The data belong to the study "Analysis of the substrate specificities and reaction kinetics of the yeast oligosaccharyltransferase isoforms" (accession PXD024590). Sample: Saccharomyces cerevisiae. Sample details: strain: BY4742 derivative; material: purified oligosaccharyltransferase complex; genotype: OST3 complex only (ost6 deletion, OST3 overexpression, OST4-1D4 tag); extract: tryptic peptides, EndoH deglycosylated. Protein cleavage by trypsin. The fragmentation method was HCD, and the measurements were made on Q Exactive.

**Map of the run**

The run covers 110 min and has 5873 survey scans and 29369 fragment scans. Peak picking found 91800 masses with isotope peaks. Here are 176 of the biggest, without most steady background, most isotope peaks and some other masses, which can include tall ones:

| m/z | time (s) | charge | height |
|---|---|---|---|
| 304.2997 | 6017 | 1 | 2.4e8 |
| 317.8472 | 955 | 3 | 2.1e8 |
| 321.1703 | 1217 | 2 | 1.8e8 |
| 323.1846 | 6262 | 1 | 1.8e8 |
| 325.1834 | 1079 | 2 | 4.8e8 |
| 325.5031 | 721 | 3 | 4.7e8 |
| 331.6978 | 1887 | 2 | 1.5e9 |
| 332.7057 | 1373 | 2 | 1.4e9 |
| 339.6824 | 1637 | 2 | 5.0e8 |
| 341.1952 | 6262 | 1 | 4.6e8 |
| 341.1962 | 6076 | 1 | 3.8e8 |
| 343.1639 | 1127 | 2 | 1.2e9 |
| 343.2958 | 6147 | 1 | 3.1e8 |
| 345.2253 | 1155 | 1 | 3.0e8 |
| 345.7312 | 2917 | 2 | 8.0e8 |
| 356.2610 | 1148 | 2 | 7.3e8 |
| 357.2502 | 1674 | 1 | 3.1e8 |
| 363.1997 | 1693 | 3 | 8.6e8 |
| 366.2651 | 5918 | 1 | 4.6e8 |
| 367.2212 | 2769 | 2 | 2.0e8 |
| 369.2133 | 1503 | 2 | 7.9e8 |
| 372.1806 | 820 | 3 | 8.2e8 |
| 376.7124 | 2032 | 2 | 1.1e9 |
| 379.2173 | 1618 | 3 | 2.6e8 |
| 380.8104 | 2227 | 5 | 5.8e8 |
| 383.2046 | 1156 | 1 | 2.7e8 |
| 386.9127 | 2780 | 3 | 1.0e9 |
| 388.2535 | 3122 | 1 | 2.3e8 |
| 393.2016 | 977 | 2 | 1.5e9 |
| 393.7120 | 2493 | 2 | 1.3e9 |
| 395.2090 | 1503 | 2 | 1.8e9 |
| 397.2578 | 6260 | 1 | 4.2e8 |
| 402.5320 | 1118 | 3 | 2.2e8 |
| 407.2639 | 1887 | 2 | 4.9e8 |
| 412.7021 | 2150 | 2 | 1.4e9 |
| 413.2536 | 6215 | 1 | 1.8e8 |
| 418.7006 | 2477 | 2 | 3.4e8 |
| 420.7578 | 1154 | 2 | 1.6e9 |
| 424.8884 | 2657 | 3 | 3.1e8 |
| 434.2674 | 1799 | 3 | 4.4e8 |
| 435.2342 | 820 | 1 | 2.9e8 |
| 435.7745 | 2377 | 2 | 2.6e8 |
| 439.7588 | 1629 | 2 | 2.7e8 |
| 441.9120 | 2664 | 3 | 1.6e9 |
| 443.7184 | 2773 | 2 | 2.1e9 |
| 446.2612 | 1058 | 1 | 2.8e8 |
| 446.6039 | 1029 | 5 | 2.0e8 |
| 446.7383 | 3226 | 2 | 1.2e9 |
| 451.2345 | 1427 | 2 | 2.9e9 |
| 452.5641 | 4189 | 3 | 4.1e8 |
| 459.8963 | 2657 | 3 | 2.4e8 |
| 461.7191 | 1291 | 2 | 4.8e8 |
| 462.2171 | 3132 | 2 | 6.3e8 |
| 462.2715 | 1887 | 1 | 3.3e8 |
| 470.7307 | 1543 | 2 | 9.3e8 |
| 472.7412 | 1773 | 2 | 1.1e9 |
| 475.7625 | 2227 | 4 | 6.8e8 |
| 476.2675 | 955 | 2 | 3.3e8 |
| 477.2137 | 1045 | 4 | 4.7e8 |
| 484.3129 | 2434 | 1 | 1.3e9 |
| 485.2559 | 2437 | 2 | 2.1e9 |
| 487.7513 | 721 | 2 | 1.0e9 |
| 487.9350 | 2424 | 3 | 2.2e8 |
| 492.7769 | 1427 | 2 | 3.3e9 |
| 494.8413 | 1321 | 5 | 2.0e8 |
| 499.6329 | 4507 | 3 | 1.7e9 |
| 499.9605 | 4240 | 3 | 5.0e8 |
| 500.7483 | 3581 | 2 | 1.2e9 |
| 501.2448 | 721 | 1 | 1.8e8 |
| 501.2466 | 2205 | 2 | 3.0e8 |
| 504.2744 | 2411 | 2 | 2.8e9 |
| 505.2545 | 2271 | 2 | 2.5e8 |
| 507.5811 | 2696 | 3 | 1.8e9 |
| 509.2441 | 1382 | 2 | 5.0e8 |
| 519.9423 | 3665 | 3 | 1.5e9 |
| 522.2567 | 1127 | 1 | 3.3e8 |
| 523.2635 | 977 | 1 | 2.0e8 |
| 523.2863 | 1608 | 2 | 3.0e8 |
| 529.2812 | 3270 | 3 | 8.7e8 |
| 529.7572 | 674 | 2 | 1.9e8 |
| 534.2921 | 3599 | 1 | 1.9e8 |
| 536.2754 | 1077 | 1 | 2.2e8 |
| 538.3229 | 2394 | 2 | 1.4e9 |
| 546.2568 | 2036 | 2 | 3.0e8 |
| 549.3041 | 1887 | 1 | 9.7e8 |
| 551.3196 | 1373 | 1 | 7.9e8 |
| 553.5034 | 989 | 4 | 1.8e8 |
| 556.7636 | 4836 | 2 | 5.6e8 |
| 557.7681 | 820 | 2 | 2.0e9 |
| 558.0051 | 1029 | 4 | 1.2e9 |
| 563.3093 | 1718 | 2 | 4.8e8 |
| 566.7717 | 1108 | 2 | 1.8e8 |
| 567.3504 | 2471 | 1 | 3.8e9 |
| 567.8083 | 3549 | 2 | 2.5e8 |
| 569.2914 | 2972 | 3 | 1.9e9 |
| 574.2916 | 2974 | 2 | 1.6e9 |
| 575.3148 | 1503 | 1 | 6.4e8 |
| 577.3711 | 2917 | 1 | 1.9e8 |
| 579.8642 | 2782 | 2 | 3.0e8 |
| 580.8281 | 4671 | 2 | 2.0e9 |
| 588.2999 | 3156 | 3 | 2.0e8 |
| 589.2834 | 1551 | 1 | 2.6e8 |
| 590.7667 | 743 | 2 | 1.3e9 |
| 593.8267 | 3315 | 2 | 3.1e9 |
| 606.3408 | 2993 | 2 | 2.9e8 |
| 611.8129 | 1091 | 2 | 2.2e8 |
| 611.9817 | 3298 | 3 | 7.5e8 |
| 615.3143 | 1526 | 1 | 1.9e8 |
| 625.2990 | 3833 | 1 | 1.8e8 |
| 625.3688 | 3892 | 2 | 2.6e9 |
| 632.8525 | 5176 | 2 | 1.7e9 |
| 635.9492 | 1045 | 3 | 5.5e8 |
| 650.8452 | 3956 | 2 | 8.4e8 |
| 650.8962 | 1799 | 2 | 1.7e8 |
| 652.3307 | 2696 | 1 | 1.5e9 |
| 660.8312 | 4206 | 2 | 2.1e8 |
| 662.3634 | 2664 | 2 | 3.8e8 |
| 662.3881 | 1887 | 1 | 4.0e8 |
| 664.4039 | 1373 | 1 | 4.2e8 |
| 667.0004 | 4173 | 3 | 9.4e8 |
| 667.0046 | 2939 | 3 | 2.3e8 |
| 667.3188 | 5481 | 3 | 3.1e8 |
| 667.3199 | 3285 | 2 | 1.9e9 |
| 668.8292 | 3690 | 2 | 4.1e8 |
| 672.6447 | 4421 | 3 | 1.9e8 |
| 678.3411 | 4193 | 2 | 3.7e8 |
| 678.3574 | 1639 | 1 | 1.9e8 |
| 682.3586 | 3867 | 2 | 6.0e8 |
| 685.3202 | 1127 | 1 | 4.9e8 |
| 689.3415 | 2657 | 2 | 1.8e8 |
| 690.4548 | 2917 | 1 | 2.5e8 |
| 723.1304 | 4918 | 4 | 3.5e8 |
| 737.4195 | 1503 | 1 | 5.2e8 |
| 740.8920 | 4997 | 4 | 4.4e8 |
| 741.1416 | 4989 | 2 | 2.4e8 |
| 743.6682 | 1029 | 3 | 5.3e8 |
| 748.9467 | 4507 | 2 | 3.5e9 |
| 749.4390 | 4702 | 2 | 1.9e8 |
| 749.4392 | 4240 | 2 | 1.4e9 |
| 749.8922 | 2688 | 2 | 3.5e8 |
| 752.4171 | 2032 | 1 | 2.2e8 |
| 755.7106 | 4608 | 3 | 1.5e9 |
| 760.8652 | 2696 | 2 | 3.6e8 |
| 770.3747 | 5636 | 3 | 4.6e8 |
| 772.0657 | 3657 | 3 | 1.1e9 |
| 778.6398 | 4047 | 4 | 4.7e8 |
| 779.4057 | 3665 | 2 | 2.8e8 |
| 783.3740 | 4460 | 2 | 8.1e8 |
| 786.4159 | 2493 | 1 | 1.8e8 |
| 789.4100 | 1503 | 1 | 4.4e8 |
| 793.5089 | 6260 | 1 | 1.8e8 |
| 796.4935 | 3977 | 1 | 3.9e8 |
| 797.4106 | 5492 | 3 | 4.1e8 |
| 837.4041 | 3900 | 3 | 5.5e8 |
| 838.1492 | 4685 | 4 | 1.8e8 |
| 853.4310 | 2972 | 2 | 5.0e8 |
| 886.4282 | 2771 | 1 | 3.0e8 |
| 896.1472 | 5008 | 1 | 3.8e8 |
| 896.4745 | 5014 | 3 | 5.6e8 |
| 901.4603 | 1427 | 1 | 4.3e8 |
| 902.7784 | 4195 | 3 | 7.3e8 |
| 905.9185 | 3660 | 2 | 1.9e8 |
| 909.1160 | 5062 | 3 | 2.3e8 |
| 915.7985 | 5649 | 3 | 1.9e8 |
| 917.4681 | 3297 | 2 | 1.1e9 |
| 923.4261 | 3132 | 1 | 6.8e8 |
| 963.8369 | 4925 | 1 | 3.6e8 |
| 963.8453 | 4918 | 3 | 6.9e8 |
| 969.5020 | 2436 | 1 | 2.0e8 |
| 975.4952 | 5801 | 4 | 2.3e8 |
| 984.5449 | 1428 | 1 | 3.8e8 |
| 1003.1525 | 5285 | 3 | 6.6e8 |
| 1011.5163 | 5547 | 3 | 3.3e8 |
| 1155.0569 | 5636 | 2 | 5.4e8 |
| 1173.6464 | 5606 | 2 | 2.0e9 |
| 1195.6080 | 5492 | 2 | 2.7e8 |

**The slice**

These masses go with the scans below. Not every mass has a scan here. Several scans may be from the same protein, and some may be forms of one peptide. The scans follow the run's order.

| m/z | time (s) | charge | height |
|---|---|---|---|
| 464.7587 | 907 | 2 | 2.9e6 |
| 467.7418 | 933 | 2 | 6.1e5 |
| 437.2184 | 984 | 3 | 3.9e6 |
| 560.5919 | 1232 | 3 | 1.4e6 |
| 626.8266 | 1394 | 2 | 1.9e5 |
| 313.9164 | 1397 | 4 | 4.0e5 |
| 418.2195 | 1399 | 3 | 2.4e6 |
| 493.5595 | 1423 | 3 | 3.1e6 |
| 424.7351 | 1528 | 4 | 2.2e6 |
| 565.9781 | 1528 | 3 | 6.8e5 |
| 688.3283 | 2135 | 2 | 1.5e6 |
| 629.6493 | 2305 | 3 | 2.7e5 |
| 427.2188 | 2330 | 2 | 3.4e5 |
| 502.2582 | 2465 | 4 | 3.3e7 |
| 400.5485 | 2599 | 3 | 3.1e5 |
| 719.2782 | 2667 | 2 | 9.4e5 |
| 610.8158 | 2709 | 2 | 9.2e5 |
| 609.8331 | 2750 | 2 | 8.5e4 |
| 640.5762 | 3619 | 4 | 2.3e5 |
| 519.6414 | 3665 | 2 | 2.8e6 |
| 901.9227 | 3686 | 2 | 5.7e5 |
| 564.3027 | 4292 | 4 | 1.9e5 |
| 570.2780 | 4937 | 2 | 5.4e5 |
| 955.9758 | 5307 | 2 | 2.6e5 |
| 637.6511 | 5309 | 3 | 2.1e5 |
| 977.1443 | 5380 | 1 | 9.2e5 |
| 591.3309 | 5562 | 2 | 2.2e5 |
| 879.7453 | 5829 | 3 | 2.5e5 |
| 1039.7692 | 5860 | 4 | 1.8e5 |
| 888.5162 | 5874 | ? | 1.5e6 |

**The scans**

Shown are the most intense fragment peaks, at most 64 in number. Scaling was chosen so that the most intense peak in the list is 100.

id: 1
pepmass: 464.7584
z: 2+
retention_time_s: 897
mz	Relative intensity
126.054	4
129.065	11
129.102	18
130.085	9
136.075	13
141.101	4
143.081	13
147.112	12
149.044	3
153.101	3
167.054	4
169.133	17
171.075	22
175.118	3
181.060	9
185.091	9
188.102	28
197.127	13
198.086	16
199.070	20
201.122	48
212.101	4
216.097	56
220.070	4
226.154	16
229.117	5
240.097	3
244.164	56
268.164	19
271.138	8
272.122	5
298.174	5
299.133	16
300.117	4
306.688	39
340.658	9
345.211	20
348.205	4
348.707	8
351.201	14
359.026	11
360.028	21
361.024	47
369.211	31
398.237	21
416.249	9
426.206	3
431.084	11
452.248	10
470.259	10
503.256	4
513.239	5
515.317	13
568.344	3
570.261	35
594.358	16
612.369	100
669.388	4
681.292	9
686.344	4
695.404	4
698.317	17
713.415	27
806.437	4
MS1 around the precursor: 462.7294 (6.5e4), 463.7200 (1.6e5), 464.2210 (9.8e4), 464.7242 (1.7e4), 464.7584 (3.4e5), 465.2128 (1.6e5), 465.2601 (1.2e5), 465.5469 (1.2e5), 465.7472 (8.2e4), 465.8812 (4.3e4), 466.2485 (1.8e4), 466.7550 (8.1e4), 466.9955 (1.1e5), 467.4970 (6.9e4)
ID: NTTPVATPK
How sure: near certain, 99%
From: Casein kinase I homolog 3 (YCK3, P39962)
Matched peaks:
ion	m/z
y6+	612.369
y2+	244.164
b2+	216.097
y6++	306.688
int TPVA	369.211
a2+	188.102
y7+	713.415
y4-H2O+	398.237
y3+	345.211
b2-NH3+	199.070
int PVA	268.164
y1-H2O+	129.102
int PV-CO	169.133
b3-H2O+	299.133
y6-H2O+	594.358
y2-H2O+	226.154
b2-H2O+	198.086
int PV	197.127
y5+	515.317
y1+	147.112
y4+	416.249
y1-NH3+	130.085
y6-NH3++	298.174
y7-H2O++	348.205
b3-NH3+	300.117
y7-H2O+	695.404

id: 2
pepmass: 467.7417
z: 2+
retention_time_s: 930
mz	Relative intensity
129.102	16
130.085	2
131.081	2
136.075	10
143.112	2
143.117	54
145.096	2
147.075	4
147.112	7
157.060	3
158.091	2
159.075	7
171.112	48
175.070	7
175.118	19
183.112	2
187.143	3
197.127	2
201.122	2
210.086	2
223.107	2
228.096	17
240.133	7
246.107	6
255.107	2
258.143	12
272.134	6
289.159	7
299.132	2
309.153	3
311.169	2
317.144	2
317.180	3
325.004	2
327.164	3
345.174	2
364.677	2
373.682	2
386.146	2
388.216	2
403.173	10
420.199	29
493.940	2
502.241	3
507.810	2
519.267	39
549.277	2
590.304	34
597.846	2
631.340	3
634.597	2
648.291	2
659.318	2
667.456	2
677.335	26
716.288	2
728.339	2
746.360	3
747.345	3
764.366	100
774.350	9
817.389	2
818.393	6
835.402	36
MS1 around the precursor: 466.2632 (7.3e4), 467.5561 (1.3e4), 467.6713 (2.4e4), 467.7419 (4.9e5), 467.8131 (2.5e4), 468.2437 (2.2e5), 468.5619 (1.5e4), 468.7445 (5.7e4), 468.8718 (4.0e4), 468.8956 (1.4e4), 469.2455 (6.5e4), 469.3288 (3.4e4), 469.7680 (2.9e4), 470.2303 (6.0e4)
ID: VASSAVMNR
How sure: near certain, 99%
From: Nucleoporin NUP2 (NUP2, P32499)
Matched peaks:
ion	m/z
y7+	764.366
a2+	143.117
b2+	171.112
y4+	519.267
y8+	835.402
y5+	590.304
y3+	420.199
y6+	677.335
y1+	175.118
int ASS-H2O	228.096
b3+	258.143
y3-NH3+	403.173
y2+	289.159
int AS	159.075
b3-H2O+	240.133
int SS	175.070
y2-NH3+	272.134
int ASS	246.107
int SS-CO	147.075
y7-H2O+	746.360
b4-H2O+	327.164
a4+	317.180
int SS-H2O	157.060
y4-NH3+	502.241
y7-NH3+	747.345
int AS-CO	131.081
b4+	345.174
y1-NH3+	158.091
y8-H2O+	817.389
y7-H2O++	373.682
int ASSA	317.144
y6-H2O+	659.318

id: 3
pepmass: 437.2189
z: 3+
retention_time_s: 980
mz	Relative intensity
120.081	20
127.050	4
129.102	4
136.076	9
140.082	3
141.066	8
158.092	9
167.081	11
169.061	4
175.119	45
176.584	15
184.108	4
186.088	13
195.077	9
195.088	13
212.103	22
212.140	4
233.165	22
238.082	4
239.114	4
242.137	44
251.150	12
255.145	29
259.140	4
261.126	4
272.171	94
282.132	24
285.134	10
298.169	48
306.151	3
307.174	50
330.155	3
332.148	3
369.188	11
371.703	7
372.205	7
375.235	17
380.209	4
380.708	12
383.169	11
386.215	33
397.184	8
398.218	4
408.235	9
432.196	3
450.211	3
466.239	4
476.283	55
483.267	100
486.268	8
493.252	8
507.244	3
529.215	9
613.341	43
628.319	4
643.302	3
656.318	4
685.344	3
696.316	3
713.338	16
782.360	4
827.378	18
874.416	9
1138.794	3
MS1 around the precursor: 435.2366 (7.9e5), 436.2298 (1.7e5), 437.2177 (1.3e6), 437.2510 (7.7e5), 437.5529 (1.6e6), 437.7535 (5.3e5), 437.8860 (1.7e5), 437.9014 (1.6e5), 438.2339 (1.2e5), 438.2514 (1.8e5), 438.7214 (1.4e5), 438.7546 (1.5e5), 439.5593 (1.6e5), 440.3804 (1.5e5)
ID: ANLHGYGNPNPR
How sure: near certain, 99%
From: Casein kinase I homolog 3 (YCK3, P39962)
Matched peaks:
ion	m/z
y4+	483.267
y2+	272.171
y1+	175.119
y4++	242.137
y3+	386.215
y2-NH3+	255.145
int NP	212.103
b8+	827.378
b7+	713.338
int HG	195.088
b2+	186.088
int LH	251.150
y3-NH3+	369.188
int GNPN	383.169
a2+	158.092
y8+	874.416
imm(Y)	136.076
b5+	493.252
a6+	628.319
b6+	656.318
y4-NH3+	466.239
b2-NH3+	169.061
int NP-CO	184.108
b7-NH3+	696.316
a7+	685.344
Probable second peptide in the scan: LFHTVTR, 2+, precursor 437.25. Ions: y3+ 375.235, b3+ 398.218, y4+ 476.283, y5+ 613.341

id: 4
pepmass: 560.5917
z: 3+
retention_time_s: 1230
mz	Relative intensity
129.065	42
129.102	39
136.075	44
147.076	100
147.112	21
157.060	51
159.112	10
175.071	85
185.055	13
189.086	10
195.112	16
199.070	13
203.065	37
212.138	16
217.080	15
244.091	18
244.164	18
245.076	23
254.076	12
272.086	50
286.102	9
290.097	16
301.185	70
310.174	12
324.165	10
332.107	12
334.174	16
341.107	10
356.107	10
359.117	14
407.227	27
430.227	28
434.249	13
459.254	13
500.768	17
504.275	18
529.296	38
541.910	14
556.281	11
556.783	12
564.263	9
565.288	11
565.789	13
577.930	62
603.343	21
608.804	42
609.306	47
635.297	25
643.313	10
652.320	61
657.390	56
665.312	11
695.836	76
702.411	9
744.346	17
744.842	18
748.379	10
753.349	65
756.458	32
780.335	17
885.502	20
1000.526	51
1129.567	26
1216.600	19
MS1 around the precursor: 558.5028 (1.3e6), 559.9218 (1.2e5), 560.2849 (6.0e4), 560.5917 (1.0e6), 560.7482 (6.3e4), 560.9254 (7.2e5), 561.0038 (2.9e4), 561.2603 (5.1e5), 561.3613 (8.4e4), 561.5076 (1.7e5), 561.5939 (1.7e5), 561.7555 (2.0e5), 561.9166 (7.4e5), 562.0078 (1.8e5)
ID: SSDSSSEDEVKVEGPK
How sure: near certain, 99%
From: Nucleoporin NUP2 (NUP2, P32499)
Matched peaks:
ion	m/z
a2+	147.076
b2+	175.071
y13++	695.836
y3+	301.185
y14++	753.349
y12++	652.320
y6+	657.390
b2-H2O+	157.060
y9+	1000.526
b3-H2O+	272.086
y11++ 13C	609.306
y11++	608.804
y1-H2O+	129.102
y5+	529.296
int SD	203.065
y7+	756.458
y4+	430.227
y10+	1129.567
int ED	245.076
y1+	147.112
y8+	885.502
y11+	1216.600
y2+	244.164
y14-NH3++	744.842
y14-H2O++	744.346
y9++	500.768
b3+	290.097
int SE	217.080
b4-H2O+	359.117
y8-H2O++	434.249
int SD-H2O	185.055
int SE-H2O	199.070
y10++ 13C	565.789
int SED	332.107
y10-H2O++ 13C	556.783
y10++	565.288
y10-H2O++	556.281
y12-H2O++	643.313
int SE-CO	189.086

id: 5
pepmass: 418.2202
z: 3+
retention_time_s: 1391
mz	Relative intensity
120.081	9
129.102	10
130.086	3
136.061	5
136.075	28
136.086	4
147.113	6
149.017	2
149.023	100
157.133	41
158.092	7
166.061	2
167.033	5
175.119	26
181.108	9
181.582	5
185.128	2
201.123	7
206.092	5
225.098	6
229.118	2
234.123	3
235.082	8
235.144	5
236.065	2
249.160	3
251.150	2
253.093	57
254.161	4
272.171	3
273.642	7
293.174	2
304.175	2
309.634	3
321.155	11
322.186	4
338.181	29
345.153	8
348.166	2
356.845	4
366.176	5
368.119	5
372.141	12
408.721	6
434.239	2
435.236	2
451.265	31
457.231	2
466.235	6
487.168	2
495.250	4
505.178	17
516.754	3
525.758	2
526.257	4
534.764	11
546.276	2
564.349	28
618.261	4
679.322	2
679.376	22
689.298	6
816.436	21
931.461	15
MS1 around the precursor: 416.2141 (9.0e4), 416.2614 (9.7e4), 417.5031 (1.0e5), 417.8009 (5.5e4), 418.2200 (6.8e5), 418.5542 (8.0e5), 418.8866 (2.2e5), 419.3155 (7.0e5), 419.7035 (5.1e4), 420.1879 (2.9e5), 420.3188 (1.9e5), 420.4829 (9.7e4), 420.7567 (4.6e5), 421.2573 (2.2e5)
ID: AIHDHDLIYR
How sure: near certain, 99%
From: Casein kinase I homolog 3 (YCK3, P39962)
Matched peaks:
ion	m/z
int HD	253.093
a2+	157.133
y3+	451.265
y2+	338.181
imm(Y)	136.075
y4+	564.349
y1+	175.119
y5+	679.376
y6+	816.436
int HDHD	505.178
y7+	931.461
y2-NH3+	321.155
y8++	534.764
b6++	345.153
int DL-CO	201.123
y1-NH3+	158.092
b6+	689.298
y6++	408.721
int HD-CO	225.098
y7++	466.235
int DHD	368.119
int IHD	366.176
b3+	322.186
y8+++	356.845
int DL	229.118
y3-NH3+	434.239
b2+	185.128
y8-H2O++	525.758
y7-H2O++	457.231
int IH	251.150
b3-H2O+	304.175

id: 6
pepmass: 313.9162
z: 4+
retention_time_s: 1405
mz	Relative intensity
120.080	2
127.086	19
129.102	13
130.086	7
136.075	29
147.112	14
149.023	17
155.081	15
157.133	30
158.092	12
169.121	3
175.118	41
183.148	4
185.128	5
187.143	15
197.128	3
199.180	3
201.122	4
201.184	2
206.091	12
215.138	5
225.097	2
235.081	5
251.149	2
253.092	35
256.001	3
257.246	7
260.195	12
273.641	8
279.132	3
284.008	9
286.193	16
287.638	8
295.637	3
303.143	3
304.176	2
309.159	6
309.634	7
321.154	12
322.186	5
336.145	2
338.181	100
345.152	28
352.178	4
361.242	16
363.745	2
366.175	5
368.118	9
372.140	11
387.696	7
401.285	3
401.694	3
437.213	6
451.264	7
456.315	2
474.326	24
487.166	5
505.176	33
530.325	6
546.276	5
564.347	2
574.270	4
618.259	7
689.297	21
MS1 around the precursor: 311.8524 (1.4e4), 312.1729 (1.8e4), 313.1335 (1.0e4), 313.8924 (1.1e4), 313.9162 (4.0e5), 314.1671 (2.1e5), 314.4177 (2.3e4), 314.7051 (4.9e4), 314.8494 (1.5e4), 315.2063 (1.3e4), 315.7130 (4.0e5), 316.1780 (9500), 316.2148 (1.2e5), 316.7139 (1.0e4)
Same neutral mass as scan 5, in a different charge state and at about the same time. Shared peaks include scan 5's b2+, b3+, b6+, b6++, y1+, y2+, y3+ and y4+.
ID: AIHDHDLIYR
How sure: near certain, 99%
From: Casein kinase I homolog 3 (YCK3, P39962)
Matched peaks:
ion	m/z
y2+	338.181
y1+	175.118
int HD	253.092
int HDHD	505.176
a2+	157.133
imm(Y)	136.075
b6++	345.152
b6+	689.297
y1-NH3+	158.092
y2-NH3+	321.154
int DHD	368.118
b5++	287.638
y3+	451.264
b4+	437.213
b2+	185.128
a5+	546.276
b3+	322.186
int IHD	366.175
b5+	574.270
b7++	401.694
int HD-CO	225.097
b3-H2O+	304.176
int IH	251.149
y4+	564.347
b6-H2O++	336.145

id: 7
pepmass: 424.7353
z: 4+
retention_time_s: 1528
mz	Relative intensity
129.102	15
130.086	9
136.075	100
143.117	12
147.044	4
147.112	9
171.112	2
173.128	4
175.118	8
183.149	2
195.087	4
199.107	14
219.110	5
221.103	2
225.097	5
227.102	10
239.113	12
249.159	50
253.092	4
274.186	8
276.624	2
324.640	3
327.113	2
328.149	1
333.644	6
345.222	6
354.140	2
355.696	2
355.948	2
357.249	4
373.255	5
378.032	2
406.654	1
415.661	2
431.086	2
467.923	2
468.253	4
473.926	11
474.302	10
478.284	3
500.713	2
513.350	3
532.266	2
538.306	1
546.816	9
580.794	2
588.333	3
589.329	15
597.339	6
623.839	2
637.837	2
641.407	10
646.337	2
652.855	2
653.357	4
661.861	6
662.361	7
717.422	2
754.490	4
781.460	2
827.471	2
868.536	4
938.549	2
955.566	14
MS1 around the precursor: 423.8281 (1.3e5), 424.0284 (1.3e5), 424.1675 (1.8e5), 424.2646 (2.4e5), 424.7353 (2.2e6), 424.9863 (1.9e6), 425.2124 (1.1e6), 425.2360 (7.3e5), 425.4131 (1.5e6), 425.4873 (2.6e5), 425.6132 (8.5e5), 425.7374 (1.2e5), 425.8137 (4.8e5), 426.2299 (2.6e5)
ID: YIPETHSNLQRPIK
How sure: near certain, 99%
From: Casein kinase I homolog 3 (YCK3, P39962)
Matched peaks:
ion	m/z
imm(Y)	136.075
a2+	249.159
y1-H2O+	129.102
y8+	955.566
int PE-CO	199.107
int TH	239.113
y12+++	473.926
y5+	641.407
int PE	227.102
y1+	147.112
y9++	546.816
y1-NH3+	130.086
y11++ 13C	662.361
y10++	597.339
y11++	661.861
int HS	225.097
y3+	357.249
y6+	754.490
y7+	868.536
y4+	513.350
y10-H2O++	588.333
y8++	478.284
y11-H2O++	652.855
int TH-H2O	221.103
y12++++ 13C	355.948
y12++++	355.696
int PET	328.149
y9-NH3++	538.306
Probable second peptide in the scan: YGLSHDHTHDEIKDTVVR, 5+, precursor 425.21. Ions: y1+ 175.118, y2+ 274.186, y3+ 373.255, y4+ 474.302, y5+ 589.329, y6+ 717.422

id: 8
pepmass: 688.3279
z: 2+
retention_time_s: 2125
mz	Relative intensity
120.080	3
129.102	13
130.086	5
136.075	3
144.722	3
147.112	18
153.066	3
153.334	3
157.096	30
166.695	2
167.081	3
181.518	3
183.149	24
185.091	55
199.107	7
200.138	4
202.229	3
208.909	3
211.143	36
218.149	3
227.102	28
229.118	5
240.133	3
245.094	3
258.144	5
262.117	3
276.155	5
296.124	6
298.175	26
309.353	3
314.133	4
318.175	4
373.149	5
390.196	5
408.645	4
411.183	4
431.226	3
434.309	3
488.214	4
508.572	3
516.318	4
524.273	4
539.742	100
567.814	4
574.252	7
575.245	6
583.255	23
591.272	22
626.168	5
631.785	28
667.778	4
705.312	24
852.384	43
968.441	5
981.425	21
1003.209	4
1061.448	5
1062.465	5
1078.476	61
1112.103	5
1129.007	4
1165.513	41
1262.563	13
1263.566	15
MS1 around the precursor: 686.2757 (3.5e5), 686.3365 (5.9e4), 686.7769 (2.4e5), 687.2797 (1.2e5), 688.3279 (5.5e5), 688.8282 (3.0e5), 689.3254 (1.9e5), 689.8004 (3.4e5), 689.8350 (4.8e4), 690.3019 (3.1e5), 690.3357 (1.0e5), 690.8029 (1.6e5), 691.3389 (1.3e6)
ID: IPSPEFNSNNEK
How sure: near certain, 99%
From: Increased sodium tolerance protein 2 (IST2, P38250)
Matched peaks:
ion	m/z
y9++	539.742
y9+	1078.476
int PS	185.091
y7+	852.384
y10+	1165.513
b2+	211.143
int PS-CO	157.096
y11++	631.785
int PE	227.102
b3+	298.175
y6+	705.312
a2+	183.149
y10++	583.255
y5+	591.272
y8+	981.425
y1+	147.112
y11+ 13C	1263.566
y1-H2O+	129.102
y11+	1262.563
int PE-CO	199.107
int SPE-H2O	296.124
int PEFNS	575.245
y2+	276.155
y3+	390.196
y1-NH3+	130.086
b9-H2O+	968.441
y2-H2O+	258.144
y9-NH3+	1061.448
int PSPE	411.183
int PEFN	488.214
int SPE	314.133
b5+	524.273
int FN	262.117
int PS-H2O	167.081
imm(F)	120.080

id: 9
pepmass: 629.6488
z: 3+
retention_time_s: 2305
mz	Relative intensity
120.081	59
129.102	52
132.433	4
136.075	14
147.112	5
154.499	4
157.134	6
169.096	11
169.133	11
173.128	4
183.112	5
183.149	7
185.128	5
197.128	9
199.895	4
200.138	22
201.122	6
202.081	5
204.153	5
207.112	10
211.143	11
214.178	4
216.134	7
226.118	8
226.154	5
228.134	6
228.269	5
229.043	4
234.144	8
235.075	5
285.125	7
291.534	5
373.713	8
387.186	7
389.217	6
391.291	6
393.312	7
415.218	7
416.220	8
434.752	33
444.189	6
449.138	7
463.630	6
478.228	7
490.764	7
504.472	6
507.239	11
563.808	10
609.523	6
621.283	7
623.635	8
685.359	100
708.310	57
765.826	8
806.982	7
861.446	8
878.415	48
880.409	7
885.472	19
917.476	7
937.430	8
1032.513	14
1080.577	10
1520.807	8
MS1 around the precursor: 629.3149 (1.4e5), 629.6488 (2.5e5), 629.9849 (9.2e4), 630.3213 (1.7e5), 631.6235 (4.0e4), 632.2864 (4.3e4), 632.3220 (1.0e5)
ID: KDSKPAFSFGISNGSESK with an M+1 precursor
How sure: very likely, 90%
From: Nucleoporin NUP2 (NUP2, P32499)
Matched peaks:
ion	m/z
imm(F)	120.081
y7+	708.310
y1-H2O+	129.102
y9+	878.415
y5+	507.239
y2+	234.144
p-NH3+++	623.635
b8+	861.446
b2-H2O+	226.118
a2+	216.134
y6+	621.283
y1+	147.112

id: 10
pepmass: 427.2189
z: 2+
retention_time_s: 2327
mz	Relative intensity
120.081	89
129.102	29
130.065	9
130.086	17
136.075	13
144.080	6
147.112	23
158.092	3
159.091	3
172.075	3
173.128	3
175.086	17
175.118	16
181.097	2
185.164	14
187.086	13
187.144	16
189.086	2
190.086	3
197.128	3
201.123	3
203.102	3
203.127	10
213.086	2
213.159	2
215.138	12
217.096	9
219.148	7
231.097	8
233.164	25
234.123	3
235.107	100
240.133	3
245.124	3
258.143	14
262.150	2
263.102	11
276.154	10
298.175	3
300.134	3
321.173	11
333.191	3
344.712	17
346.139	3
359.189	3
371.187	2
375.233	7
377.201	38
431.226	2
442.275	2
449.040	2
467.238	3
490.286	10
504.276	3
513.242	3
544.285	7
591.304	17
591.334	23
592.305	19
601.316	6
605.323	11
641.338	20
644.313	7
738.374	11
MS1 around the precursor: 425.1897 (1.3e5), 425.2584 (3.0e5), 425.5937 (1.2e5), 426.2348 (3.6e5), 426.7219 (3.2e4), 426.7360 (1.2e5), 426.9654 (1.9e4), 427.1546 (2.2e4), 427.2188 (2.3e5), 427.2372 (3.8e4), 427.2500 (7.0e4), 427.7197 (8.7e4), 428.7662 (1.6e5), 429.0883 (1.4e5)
ID: DFTITEK
How sure: near certain, 99%
From: Valine/tyrosine/tryptophan amino-acid permease 1 (TAT1, P38085)
Matched peaks:
ion	m/z
a2+	235.107
imm(F)	120.081
y3+	377.201
y1-H2O+	129.102
y1+	147.112
y5+	591.334
y1-NH3+	130.086
int TI-CO	187.144
y2-H2O+	258.143
int TI	215.138
b2+	263.102
y4+	490.286
y2+	276.154
int TE	231.097
int TI-H2O	197.128
b3-H2O+	346.139
y3-H2O+	359.189
int TE-CO	203.102
int TE-H2O	213.086

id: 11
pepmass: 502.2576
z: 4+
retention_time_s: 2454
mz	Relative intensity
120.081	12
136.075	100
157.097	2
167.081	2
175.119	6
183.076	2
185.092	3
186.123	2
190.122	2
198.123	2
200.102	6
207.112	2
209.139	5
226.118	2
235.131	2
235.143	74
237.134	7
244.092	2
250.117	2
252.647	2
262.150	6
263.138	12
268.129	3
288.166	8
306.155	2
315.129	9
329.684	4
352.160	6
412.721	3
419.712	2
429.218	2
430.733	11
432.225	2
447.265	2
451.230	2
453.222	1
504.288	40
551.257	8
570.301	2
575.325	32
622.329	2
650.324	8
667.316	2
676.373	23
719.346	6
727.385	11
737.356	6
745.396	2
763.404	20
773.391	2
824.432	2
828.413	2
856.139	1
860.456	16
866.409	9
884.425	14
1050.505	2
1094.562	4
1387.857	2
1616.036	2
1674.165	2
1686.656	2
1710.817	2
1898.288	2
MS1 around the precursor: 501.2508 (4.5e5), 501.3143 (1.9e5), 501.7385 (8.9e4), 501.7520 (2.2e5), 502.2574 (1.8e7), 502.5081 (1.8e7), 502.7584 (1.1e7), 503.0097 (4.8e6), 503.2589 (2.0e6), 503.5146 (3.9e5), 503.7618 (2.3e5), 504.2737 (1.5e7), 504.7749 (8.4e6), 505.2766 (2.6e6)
ID: SRTAELQAEIDDTVGIMR with an M+1 precursor
How sure: likely, 80%
From: Synaptobrevin homolog 1 (SNC1, P31109), if the peptide is right
Matched peaks:
ion	m/z
y5+	575.325
y6+	676.373
y5++	288.166
y1+	175.119
b4-NH3++	200.102
y6-H2O++	329.684
b8++	429.218
y7-H2O+	773.391
y2+	306.155

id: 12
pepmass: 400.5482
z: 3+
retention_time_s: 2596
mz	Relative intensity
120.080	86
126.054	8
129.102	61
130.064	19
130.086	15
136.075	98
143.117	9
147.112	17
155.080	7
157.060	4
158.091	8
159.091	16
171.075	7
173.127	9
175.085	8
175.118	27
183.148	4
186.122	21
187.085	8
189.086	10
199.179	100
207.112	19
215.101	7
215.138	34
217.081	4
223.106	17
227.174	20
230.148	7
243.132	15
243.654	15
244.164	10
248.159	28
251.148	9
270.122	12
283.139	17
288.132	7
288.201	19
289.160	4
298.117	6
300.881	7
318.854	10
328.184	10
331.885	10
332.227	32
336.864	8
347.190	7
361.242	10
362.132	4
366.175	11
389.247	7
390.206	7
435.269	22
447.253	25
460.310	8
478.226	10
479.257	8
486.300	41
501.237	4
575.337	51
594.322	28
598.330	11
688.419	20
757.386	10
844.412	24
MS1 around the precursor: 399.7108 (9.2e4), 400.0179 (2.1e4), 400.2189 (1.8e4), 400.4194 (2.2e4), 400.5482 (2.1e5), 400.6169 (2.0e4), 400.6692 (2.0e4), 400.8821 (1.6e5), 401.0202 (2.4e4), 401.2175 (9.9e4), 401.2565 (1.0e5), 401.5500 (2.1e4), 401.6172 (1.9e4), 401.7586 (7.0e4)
ID: LLESYFDGKK
How sure: near certain, 99%
From: Endoplasmic reticulum chaperone BiP (KAR2, P16474)
Matched peaks:
ion	m/z
a2+	199.179
imm(Y)	136.075
imm(F)	120.080
y1-H2O+	129.102
y3+	332.227
y5+	594.322
y4+	447.253
y7+	844.412
b2+	227.174
y1+	147.112
y1-NH3+	130.086
y8-H2O++	478.226
y6+	757.386

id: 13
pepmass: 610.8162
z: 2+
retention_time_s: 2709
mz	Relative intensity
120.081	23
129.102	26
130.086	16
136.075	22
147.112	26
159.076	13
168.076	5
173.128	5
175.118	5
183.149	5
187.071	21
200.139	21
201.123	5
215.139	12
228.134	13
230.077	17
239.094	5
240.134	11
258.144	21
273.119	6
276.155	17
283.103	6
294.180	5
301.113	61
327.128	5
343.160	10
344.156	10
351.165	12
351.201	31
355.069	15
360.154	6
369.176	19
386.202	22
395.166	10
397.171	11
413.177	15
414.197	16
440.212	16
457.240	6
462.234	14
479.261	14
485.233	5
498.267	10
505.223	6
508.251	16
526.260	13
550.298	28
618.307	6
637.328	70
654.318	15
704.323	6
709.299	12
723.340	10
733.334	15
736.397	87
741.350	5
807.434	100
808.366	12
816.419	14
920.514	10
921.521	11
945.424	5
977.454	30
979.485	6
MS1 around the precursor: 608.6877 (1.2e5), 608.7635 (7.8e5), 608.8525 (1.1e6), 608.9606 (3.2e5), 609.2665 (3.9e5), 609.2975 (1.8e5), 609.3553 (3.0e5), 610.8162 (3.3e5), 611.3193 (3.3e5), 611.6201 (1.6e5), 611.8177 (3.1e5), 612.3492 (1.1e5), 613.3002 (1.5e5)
ID: ADNLAVSAQGFK
How sure: near certain, 99%
From: Synaptobrevin homolog 1 (SNC1, P31109)
Matched peaks:
ion	m/z
y8+	807.434
y7+	736.397
y6+	637.328
b3+	301.113
y3+	351.201
y5+	550.298
y1+	147.112
y1-H2O+	129.102
imm(F)	120.081
a4+	386.202
int AVS	258.144
b2+	187.071
int NL-CO	200.139
int DN	230.077
b4+	414.197
y1-NH3+	130.086
y4+	479.261
y4-NH3+	462.234
int NL	228.134
a2+	159.076
b4-NH3+	397.171
y9+ 13C	921.521
int AVS-H2O	240.134
int SAQG	344.156
int DNL	343.160
y9+	920.514
b3-H2O+	283.103
a3+	273.119
a5+	457.240
y2+	294.180
b5+	485.233

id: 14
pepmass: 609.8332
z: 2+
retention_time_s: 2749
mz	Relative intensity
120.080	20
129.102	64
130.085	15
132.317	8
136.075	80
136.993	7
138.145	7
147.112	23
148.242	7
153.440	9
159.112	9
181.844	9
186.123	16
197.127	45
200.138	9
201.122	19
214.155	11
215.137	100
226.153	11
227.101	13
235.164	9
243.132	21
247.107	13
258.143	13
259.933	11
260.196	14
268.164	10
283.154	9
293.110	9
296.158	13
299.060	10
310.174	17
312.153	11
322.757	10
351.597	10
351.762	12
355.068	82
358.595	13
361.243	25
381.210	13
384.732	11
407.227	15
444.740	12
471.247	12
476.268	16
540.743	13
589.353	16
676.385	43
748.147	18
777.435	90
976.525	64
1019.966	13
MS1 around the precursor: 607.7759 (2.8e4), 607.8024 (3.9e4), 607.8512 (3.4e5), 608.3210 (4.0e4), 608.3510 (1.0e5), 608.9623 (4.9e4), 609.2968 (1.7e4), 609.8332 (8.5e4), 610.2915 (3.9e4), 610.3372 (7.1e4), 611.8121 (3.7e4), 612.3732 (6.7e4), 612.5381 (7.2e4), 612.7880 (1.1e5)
ID: ELAQTSIDTLK
How sure: near certain, 99%
From: U1 small nuclear ribonucleoprotein C (YHC1, Q05900)
Matched peaks:
ion	m/z
a2+	215.137
y7+	777.435
y9+	976.525
y1-H2O+	129.102
y6+	676.385
y3+	361.243
y1+	147.112
b2+	243.132
int SI	201.122
y5+	589.353
y4+	476.268
y1-NH3+	130.085
y2+	260.196
b3-H2O+	296.158
y8-NH3++	444.740

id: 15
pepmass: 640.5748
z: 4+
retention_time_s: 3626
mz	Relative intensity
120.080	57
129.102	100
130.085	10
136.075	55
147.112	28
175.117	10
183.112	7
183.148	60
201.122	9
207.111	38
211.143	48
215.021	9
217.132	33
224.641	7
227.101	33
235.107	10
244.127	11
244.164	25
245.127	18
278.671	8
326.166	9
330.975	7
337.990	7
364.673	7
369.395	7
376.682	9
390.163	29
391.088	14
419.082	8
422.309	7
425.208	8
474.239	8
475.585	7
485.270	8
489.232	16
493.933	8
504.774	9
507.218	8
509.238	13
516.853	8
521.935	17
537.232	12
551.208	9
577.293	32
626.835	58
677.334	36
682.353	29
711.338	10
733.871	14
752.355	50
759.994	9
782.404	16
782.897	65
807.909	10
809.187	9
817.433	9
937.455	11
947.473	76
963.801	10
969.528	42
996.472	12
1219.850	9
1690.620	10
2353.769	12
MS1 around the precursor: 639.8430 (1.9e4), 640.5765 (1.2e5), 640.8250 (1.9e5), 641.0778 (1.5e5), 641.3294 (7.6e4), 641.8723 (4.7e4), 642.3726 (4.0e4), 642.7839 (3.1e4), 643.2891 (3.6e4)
ID: SKPEYFPFPIYDKPSSVSNTQK
How sure: very likely, 90%
From: Increased sodium tolerance protein 2 (IST2, P38250)
Matched peaks:
ion	m/z
y1-H2O+	129.102
y9+	947.473
imm(F)	120.080
imm(Y)	136.075
b6+	752.355
y12++	677.334
y5+	577.293
int PEY	390.163
y1+	147.112
y14+++	521.935
y14++	782.404
int PIYD	489.232
y13++	733.871
int PEYF	537.232
b8+	996.472
y1-NH3+	130.085
b6++	376.682
y9++	474.239
b7++	425.208

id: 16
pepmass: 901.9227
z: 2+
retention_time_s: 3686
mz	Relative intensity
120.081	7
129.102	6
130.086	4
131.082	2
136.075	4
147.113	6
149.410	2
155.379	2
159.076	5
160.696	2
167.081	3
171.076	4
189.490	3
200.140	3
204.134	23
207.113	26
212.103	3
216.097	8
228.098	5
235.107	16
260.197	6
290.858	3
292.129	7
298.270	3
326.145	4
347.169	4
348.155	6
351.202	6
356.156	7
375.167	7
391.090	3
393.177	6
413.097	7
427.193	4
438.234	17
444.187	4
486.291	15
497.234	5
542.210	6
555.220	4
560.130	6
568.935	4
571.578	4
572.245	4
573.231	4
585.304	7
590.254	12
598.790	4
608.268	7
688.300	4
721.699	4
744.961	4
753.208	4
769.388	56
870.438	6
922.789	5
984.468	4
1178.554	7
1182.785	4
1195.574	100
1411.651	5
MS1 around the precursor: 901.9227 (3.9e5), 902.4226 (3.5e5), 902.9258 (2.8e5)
ID: SFGTSQPNNTPSFSFGK
How sure: near certain, 99%
From: Nucleoporin NUP2 (NUP2, P32499)
Matched peaks:
ion	m/z
y11+	1195.574
y7+	769.388
a2+	207.113
y2+	204.134
y4+	438.234
b2+	235.107
b6-H2O+	590.254
int SQ	216.097
y5+	585.304
b3+	292.129
b6+	608.268
b4-H2O+	375.167
y11-NH3+	1178.554
imm(F)	120.081
b4+	393.177
y3+	351.202
y1-H2O+	129.102
y8+	870.438
y1+	147.113
int GT	159.076
b7-NH3+	688.300
y1-NH3+	130.086
int SQPN	427.193
int PNN	326.145
int PN	212.103
int GT-CO	131.082

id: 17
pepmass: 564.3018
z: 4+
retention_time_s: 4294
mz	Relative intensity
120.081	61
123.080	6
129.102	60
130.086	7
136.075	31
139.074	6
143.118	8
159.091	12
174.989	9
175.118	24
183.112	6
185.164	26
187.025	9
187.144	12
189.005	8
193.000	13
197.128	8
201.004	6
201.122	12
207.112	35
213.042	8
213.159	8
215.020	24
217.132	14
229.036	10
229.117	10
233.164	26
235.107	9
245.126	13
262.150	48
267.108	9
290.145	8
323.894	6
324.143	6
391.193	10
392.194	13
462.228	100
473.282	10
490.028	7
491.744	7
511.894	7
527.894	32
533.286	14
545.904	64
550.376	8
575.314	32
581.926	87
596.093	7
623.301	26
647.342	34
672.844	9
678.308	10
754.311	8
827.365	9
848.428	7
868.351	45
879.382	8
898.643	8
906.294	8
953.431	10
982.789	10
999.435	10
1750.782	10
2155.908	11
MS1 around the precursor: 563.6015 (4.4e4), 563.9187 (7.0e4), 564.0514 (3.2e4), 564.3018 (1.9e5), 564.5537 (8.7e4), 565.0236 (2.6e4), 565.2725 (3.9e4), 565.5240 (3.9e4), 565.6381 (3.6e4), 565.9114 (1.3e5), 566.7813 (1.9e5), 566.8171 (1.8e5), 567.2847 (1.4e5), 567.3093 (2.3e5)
ID: VIKPFHDIDIDIGNTIAESR with an M+1 precursor
How sure: very likely, 85%
Alternatives: VIKPFHDIDIDIGN(+0.98)TIAESR - long shot, 5%
A deamidated peptide is hard to tell from a heavier isotope of the unmodified one.
From: Transmembrane protein 115 homolog (YOL107W, Q12239)
Matched peaks (best match):
ion	m/z
y4+	462.228
imm(F)	120.081
y2+	262.150
b11++	647.342
y5+	575.314
a2+	185.164
y1+	175.118
b9++	533.286
y2-NH3+	245.126
y3+	391.193
b2+	213.159

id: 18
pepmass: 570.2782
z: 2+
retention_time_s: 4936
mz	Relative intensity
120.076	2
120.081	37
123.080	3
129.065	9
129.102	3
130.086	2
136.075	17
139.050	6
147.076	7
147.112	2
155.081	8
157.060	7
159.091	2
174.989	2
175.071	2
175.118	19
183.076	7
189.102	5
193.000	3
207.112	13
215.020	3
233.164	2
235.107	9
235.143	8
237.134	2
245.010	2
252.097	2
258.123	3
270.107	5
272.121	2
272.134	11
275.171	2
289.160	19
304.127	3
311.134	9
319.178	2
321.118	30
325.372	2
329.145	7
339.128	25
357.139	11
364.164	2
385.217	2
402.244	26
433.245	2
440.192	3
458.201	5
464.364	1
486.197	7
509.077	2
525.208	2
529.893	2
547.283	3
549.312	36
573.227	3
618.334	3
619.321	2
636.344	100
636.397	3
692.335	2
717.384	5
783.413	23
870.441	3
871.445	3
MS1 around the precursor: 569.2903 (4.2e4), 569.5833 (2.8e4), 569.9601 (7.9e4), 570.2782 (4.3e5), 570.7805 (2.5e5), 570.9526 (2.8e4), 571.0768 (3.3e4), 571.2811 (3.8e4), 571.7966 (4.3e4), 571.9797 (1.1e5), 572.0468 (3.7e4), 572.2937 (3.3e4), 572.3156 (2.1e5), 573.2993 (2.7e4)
ID: (-17.03)-QASSFSFLNR
How sure: near certain, 99%
From: Nucleoporin NUP2 (NUP2, P32499)
Matched peaks:
ion	m/z
y5+	636.344
imm(F)	120.081
y4+	549.312
y3+	402.244
b4-H2O+	339.128
y6+	783.413
y2+	289.160
y1+	175.118
int SF-CO	207.112
b4+	357.139
y2-NH3+	272.134
int SF	235.107
a2+	155.081
int SS-H2O	157.060
int SS-CO	147.076
b2+	183.076
a4+	329.145
b5-H2O+	486.197
b3+	270.107
b6-H2O+	573.227
y5-H2O+	618.334
y7+	870.441
y5-NH3+	619.321
y3-NH3+	385.217
b3-H2O+	252.097
int SS	175.071

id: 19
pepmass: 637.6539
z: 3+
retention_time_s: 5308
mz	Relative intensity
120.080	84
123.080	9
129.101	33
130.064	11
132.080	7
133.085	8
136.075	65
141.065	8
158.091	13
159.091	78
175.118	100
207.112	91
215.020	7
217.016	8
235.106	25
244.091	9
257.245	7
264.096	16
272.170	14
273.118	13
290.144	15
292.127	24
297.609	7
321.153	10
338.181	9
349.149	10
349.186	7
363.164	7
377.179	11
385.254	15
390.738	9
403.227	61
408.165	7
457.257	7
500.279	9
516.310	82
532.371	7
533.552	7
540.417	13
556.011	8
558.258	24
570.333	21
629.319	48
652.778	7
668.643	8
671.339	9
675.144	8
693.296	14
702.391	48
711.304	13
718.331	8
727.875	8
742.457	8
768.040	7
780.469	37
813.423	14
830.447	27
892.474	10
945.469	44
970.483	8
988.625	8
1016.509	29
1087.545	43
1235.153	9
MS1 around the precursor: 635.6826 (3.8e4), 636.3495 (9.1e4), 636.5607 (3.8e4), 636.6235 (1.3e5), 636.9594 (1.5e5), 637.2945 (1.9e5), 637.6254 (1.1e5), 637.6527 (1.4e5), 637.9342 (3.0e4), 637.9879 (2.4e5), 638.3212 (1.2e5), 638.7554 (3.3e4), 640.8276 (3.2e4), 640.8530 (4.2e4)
ID: SFGAAGGYIAADQWIIDR
How sure: near certain, 99%
From: Serine palmitoyltransferase 2 (LCB2, P40970)
Matched peaks:
ion	m/z
y1+	175.118
a2+	207.112
imm(F)	120.080
y4+	516.310
imm(W)	159.091
imm(Y)	136.075
y3+	403.227
y5+	702.391
y7+	945.469
y9+	1087.545
y8+	1016.509
y6+	830.447
b2+	235.106
b3+	292.127
y2+	290.144
y6-NH3+	813.423
b8-H2O+	693.296
b8+	711.304
y2-NH3+	273.118
y1-NH3+	158.091
int AGGY	349.149
int DQ	244.091
b4+	363.164

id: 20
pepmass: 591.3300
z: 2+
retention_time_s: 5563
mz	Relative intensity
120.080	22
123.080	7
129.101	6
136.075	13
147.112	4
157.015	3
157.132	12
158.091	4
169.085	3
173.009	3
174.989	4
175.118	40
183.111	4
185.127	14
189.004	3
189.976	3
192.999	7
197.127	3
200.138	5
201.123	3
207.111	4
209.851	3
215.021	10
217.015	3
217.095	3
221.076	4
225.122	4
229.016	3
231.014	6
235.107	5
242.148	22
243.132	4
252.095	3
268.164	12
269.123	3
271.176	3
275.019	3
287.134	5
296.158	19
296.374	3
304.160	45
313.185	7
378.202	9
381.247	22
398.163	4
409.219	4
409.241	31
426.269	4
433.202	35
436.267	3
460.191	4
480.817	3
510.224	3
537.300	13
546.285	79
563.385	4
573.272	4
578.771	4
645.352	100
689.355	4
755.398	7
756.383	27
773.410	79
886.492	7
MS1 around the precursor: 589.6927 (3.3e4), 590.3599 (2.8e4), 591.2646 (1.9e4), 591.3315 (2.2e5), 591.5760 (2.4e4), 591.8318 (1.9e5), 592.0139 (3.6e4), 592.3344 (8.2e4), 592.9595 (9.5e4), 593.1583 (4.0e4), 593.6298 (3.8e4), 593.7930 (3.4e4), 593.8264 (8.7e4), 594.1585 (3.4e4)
ID: (-17.03)-QLALQVLEER
How sure: near certain, 99%
From: Transmembrane protein 115 homolog (YOL107W, Q12239)
Matched peaks:
ion	m/z
y5+	645.352
y4+	546.285
y6+	773.410
y2+	304.160
y1+	175.118
y3+	433.202
b4+	409.241
y6-NH3+	756.383
int LQ	242.148
a4+	381.247
b3+	296.158
int LA	185.127
b5+	537.300
a3+	268.164
int LA-CO	157.132
y6-H2O++	378.202
y7+	886.492
int ALQ	313.185
y6-H2O+	755.398
y2-NH3+	287.134
b2-H2O+	207.111
int LE	243.132
b2+	225.122
y1-NH3+	158.091
int LALQ	426.269
a2+	197.127

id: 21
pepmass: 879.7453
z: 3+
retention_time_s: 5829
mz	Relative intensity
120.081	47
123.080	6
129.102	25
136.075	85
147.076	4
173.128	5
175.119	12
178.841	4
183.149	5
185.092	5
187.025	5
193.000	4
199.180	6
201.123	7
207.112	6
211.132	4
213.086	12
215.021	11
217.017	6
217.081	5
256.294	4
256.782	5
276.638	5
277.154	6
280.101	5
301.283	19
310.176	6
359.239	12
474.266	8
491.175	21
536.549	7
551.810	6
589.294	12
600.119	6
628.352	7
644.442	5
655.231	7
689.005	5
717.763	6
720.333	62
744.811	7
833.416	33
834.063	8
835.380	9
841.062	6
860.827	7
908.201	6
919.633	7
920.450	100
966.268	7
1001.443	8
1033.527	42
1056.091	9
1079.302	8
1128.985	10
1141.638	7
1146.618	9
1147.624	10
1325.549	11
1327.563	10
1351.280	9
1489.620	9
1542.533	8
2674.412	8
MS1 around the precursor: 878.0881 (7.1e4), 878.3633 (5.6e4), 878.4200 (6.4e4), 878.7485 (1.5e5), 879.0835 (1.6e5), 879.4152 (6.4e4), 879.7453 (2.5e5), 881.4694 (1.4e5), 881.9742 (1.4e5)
ID: SLKFDEDPDYDYLISLMDDALR with an M+3 precursor
How sure: very likely, 90%
From: Casein kinase I homolog 3 (YCK3, P39962)
Matched peaks:
ion	m/z
y8+	920.450
imm(Y)	136.075
y6+	720.333
imm(F)	120.081
y9+	1033.527
y7+	833.416
int DPDY	491.175
y5+	589.294
int DP	213.086
y3+	359.239
y1+	175.119
b11+	1325.549
y10+ 13C	1147.624
b7+	835.380
y10+	1146.618
y4+	474.266
b2+	201.123
b12++	744.811
int YL	277.154
a2+	173.128
int DP-CO	185.092

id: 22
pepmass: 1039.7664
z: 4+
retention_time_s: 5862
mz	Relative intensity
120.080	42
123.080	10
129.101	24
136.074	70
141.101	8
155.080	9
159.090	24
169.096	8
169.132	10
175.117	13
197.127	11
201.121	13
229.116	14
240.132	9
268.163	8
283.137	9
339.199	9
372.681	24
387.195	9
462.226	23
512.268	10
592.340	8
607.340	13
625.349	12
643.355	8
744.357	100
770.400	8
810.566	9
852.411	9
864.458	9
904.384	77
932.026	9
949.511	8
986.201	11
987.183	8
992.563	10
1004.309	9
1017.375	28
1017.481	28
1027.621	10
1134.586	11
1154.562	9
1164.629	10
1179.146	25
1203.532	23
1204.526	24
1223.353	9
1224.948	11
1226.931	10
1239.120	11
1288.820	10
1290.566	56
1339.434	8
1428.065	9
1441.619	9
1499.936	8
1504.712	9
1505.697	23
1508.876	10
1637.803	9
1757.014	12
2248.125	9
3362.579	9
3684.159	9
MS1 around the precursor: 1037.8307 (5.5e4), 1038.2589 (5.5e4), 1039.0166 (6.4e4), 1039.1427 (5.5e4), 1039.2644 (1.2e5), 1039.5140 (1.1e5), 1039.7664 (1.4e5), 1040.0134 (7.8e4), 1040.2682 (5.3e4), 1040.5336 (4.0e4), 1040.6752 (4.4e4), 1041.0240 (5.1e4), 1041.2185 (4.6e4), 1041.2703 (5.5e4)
ID: LDLTTVSYSESM(+15.99)PAPVLAQTISSLQTISGEIC(+57.02)PGQGTER with an M+3 precursor
How sure: very likely, 85%
From: Serine palmitoyltransferase 2 (LCB2, P40970)
Matched peaks:
ion	m/z
y7+	744.357
y8+	904.384
imm(Y)	136.074
y12+	1290.566
y11+ 13C	1204.526
y7++	372.681
y4+	462.226
y11+	1203.532
b2+	229.116
y1+	175.117
a2+	201.121
b6-H2O+	625.349
int PV	197.127
int PV-CO	169.132
y3-H2O+	387.195
int PGQ	283.137
int PG	155.080
int PA	169.096
int PA-CO	141.101
int APV	268.163
b6+	643.355

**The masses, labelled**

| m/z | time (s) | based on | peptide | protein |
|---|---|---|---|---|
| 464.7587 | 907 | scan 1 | NTTPVATPK | YCK3 |
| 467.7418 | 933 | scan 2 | VASSAVMNR | NUP2 |
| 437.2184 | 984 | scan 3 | ANLHGYGNPNPR | YCK3 |
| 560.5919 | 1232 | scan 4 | SSDSSSEDEVKVEGPK | NUP2 |
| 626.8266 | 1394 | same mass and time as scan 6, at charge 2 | AIHDHDLIYR | YCK3 |
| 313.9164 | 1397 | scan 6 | AIHDHDLIYR | YCK3 |
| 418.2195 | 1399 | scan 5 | AIHDHDLIYR | YCK3 |
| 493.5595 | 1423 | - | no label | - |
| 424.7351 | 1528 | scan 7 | YIPETHSNLQRPIK | YCK3 |
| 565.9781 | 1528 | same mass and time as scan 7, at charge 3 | YIPETHSNLQRPIK | YCK3 |
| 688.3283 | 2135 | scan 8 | IPSPEFNSNNEK | IST2 |
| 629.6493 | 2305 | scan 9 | KDSKPAFSFGISNGSESK with an M+1 precursor | NUP2 |
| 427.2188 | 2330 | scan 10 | DFTITEK | TAT1 |
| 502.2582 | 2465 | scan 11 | SRTAELQAEIDDTVGIMR with an M+1 precursor (uncertain) | SNC1, if the peptide is right |
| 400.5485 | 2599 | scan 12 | LLESYFDGKK | KAR2 |
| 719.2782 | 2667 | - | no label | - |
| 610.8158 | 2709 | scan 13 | ADNLAVSAQGFK | SNC1 |
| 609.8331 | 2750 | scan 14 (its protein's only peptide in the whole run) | ELAQTSIDTLK | YHC1 (rests on one peptide) |
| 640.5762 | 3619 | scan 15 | SKPEYFPFPIYDKPSSVSNTQK | IST2 |
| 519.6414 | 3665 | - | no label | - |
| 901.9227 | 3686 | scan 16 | SFGTSQPNNTPSFSFGK | NUP2 |
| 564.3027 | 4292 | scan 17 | VIKPFHDIDIDIGNTIAESR with an M+1 precursor | YOL107W |
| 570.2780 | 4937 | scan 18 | (-17.03)-QASSFSFLNR | NUP2 |
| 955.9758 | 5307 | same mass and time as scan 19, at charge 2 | SFGAAGGYIAADQWIIDR | LCB2 |
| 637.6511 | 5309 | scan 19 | SFGAAGGYIAADQWIIDR | LCB2 |
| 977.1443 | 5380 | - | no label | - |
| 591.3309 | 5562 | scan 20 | (-17.03)-QLALQVLEER | YOL107W |
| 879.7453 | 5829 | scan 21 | SLKFDEDPDYDYLISLMDDALR with an M+3 precursor | YCK3 |
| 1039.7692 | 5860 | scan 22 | LDLTTVSYSESM(+15.99)PAPVLAQTISSLQTISGEIC(+57.02)PGQGTER with an M+3 precursor | LCB2 |
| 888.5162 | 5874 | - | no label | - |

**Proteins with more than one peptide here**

- Scans 1, 3, 5, 6, 7 and 21: 5 peptides of Casein kinase I homolog 3 (YCK3, P39962). These scans cover residues 140-149, 299-320, 349-360, 378-386 and 425-438 of its 524 residues.
- Scans 2, 4, 9, 16 and 18: 5 peptides of Nucleoporin NUP2 (NUP2, P32499). These scans cover residues 30-38, 63-72, 160-175, 432-449 and 512-528 of its 720 residues.
- Scans 8 and 15: 2 peptides of Increased sodium tolerance protein 2 (IST2, P38250). These scans cover residues 484-505 and 619-630 of its 946 residues.
- Scans 17 and 20: 2 peptides of Transmembrane protein 115 homolog (YOL107W, Q12239). These scans cover residues 296-315 and 329-338 of its 342 residues.
- Scans 19 and 22: 2 peptides of Serine palmitoyltransferase 2 (LCB2, P40970). These scans cover residues 367-384 and 387-425 of its 561 residues.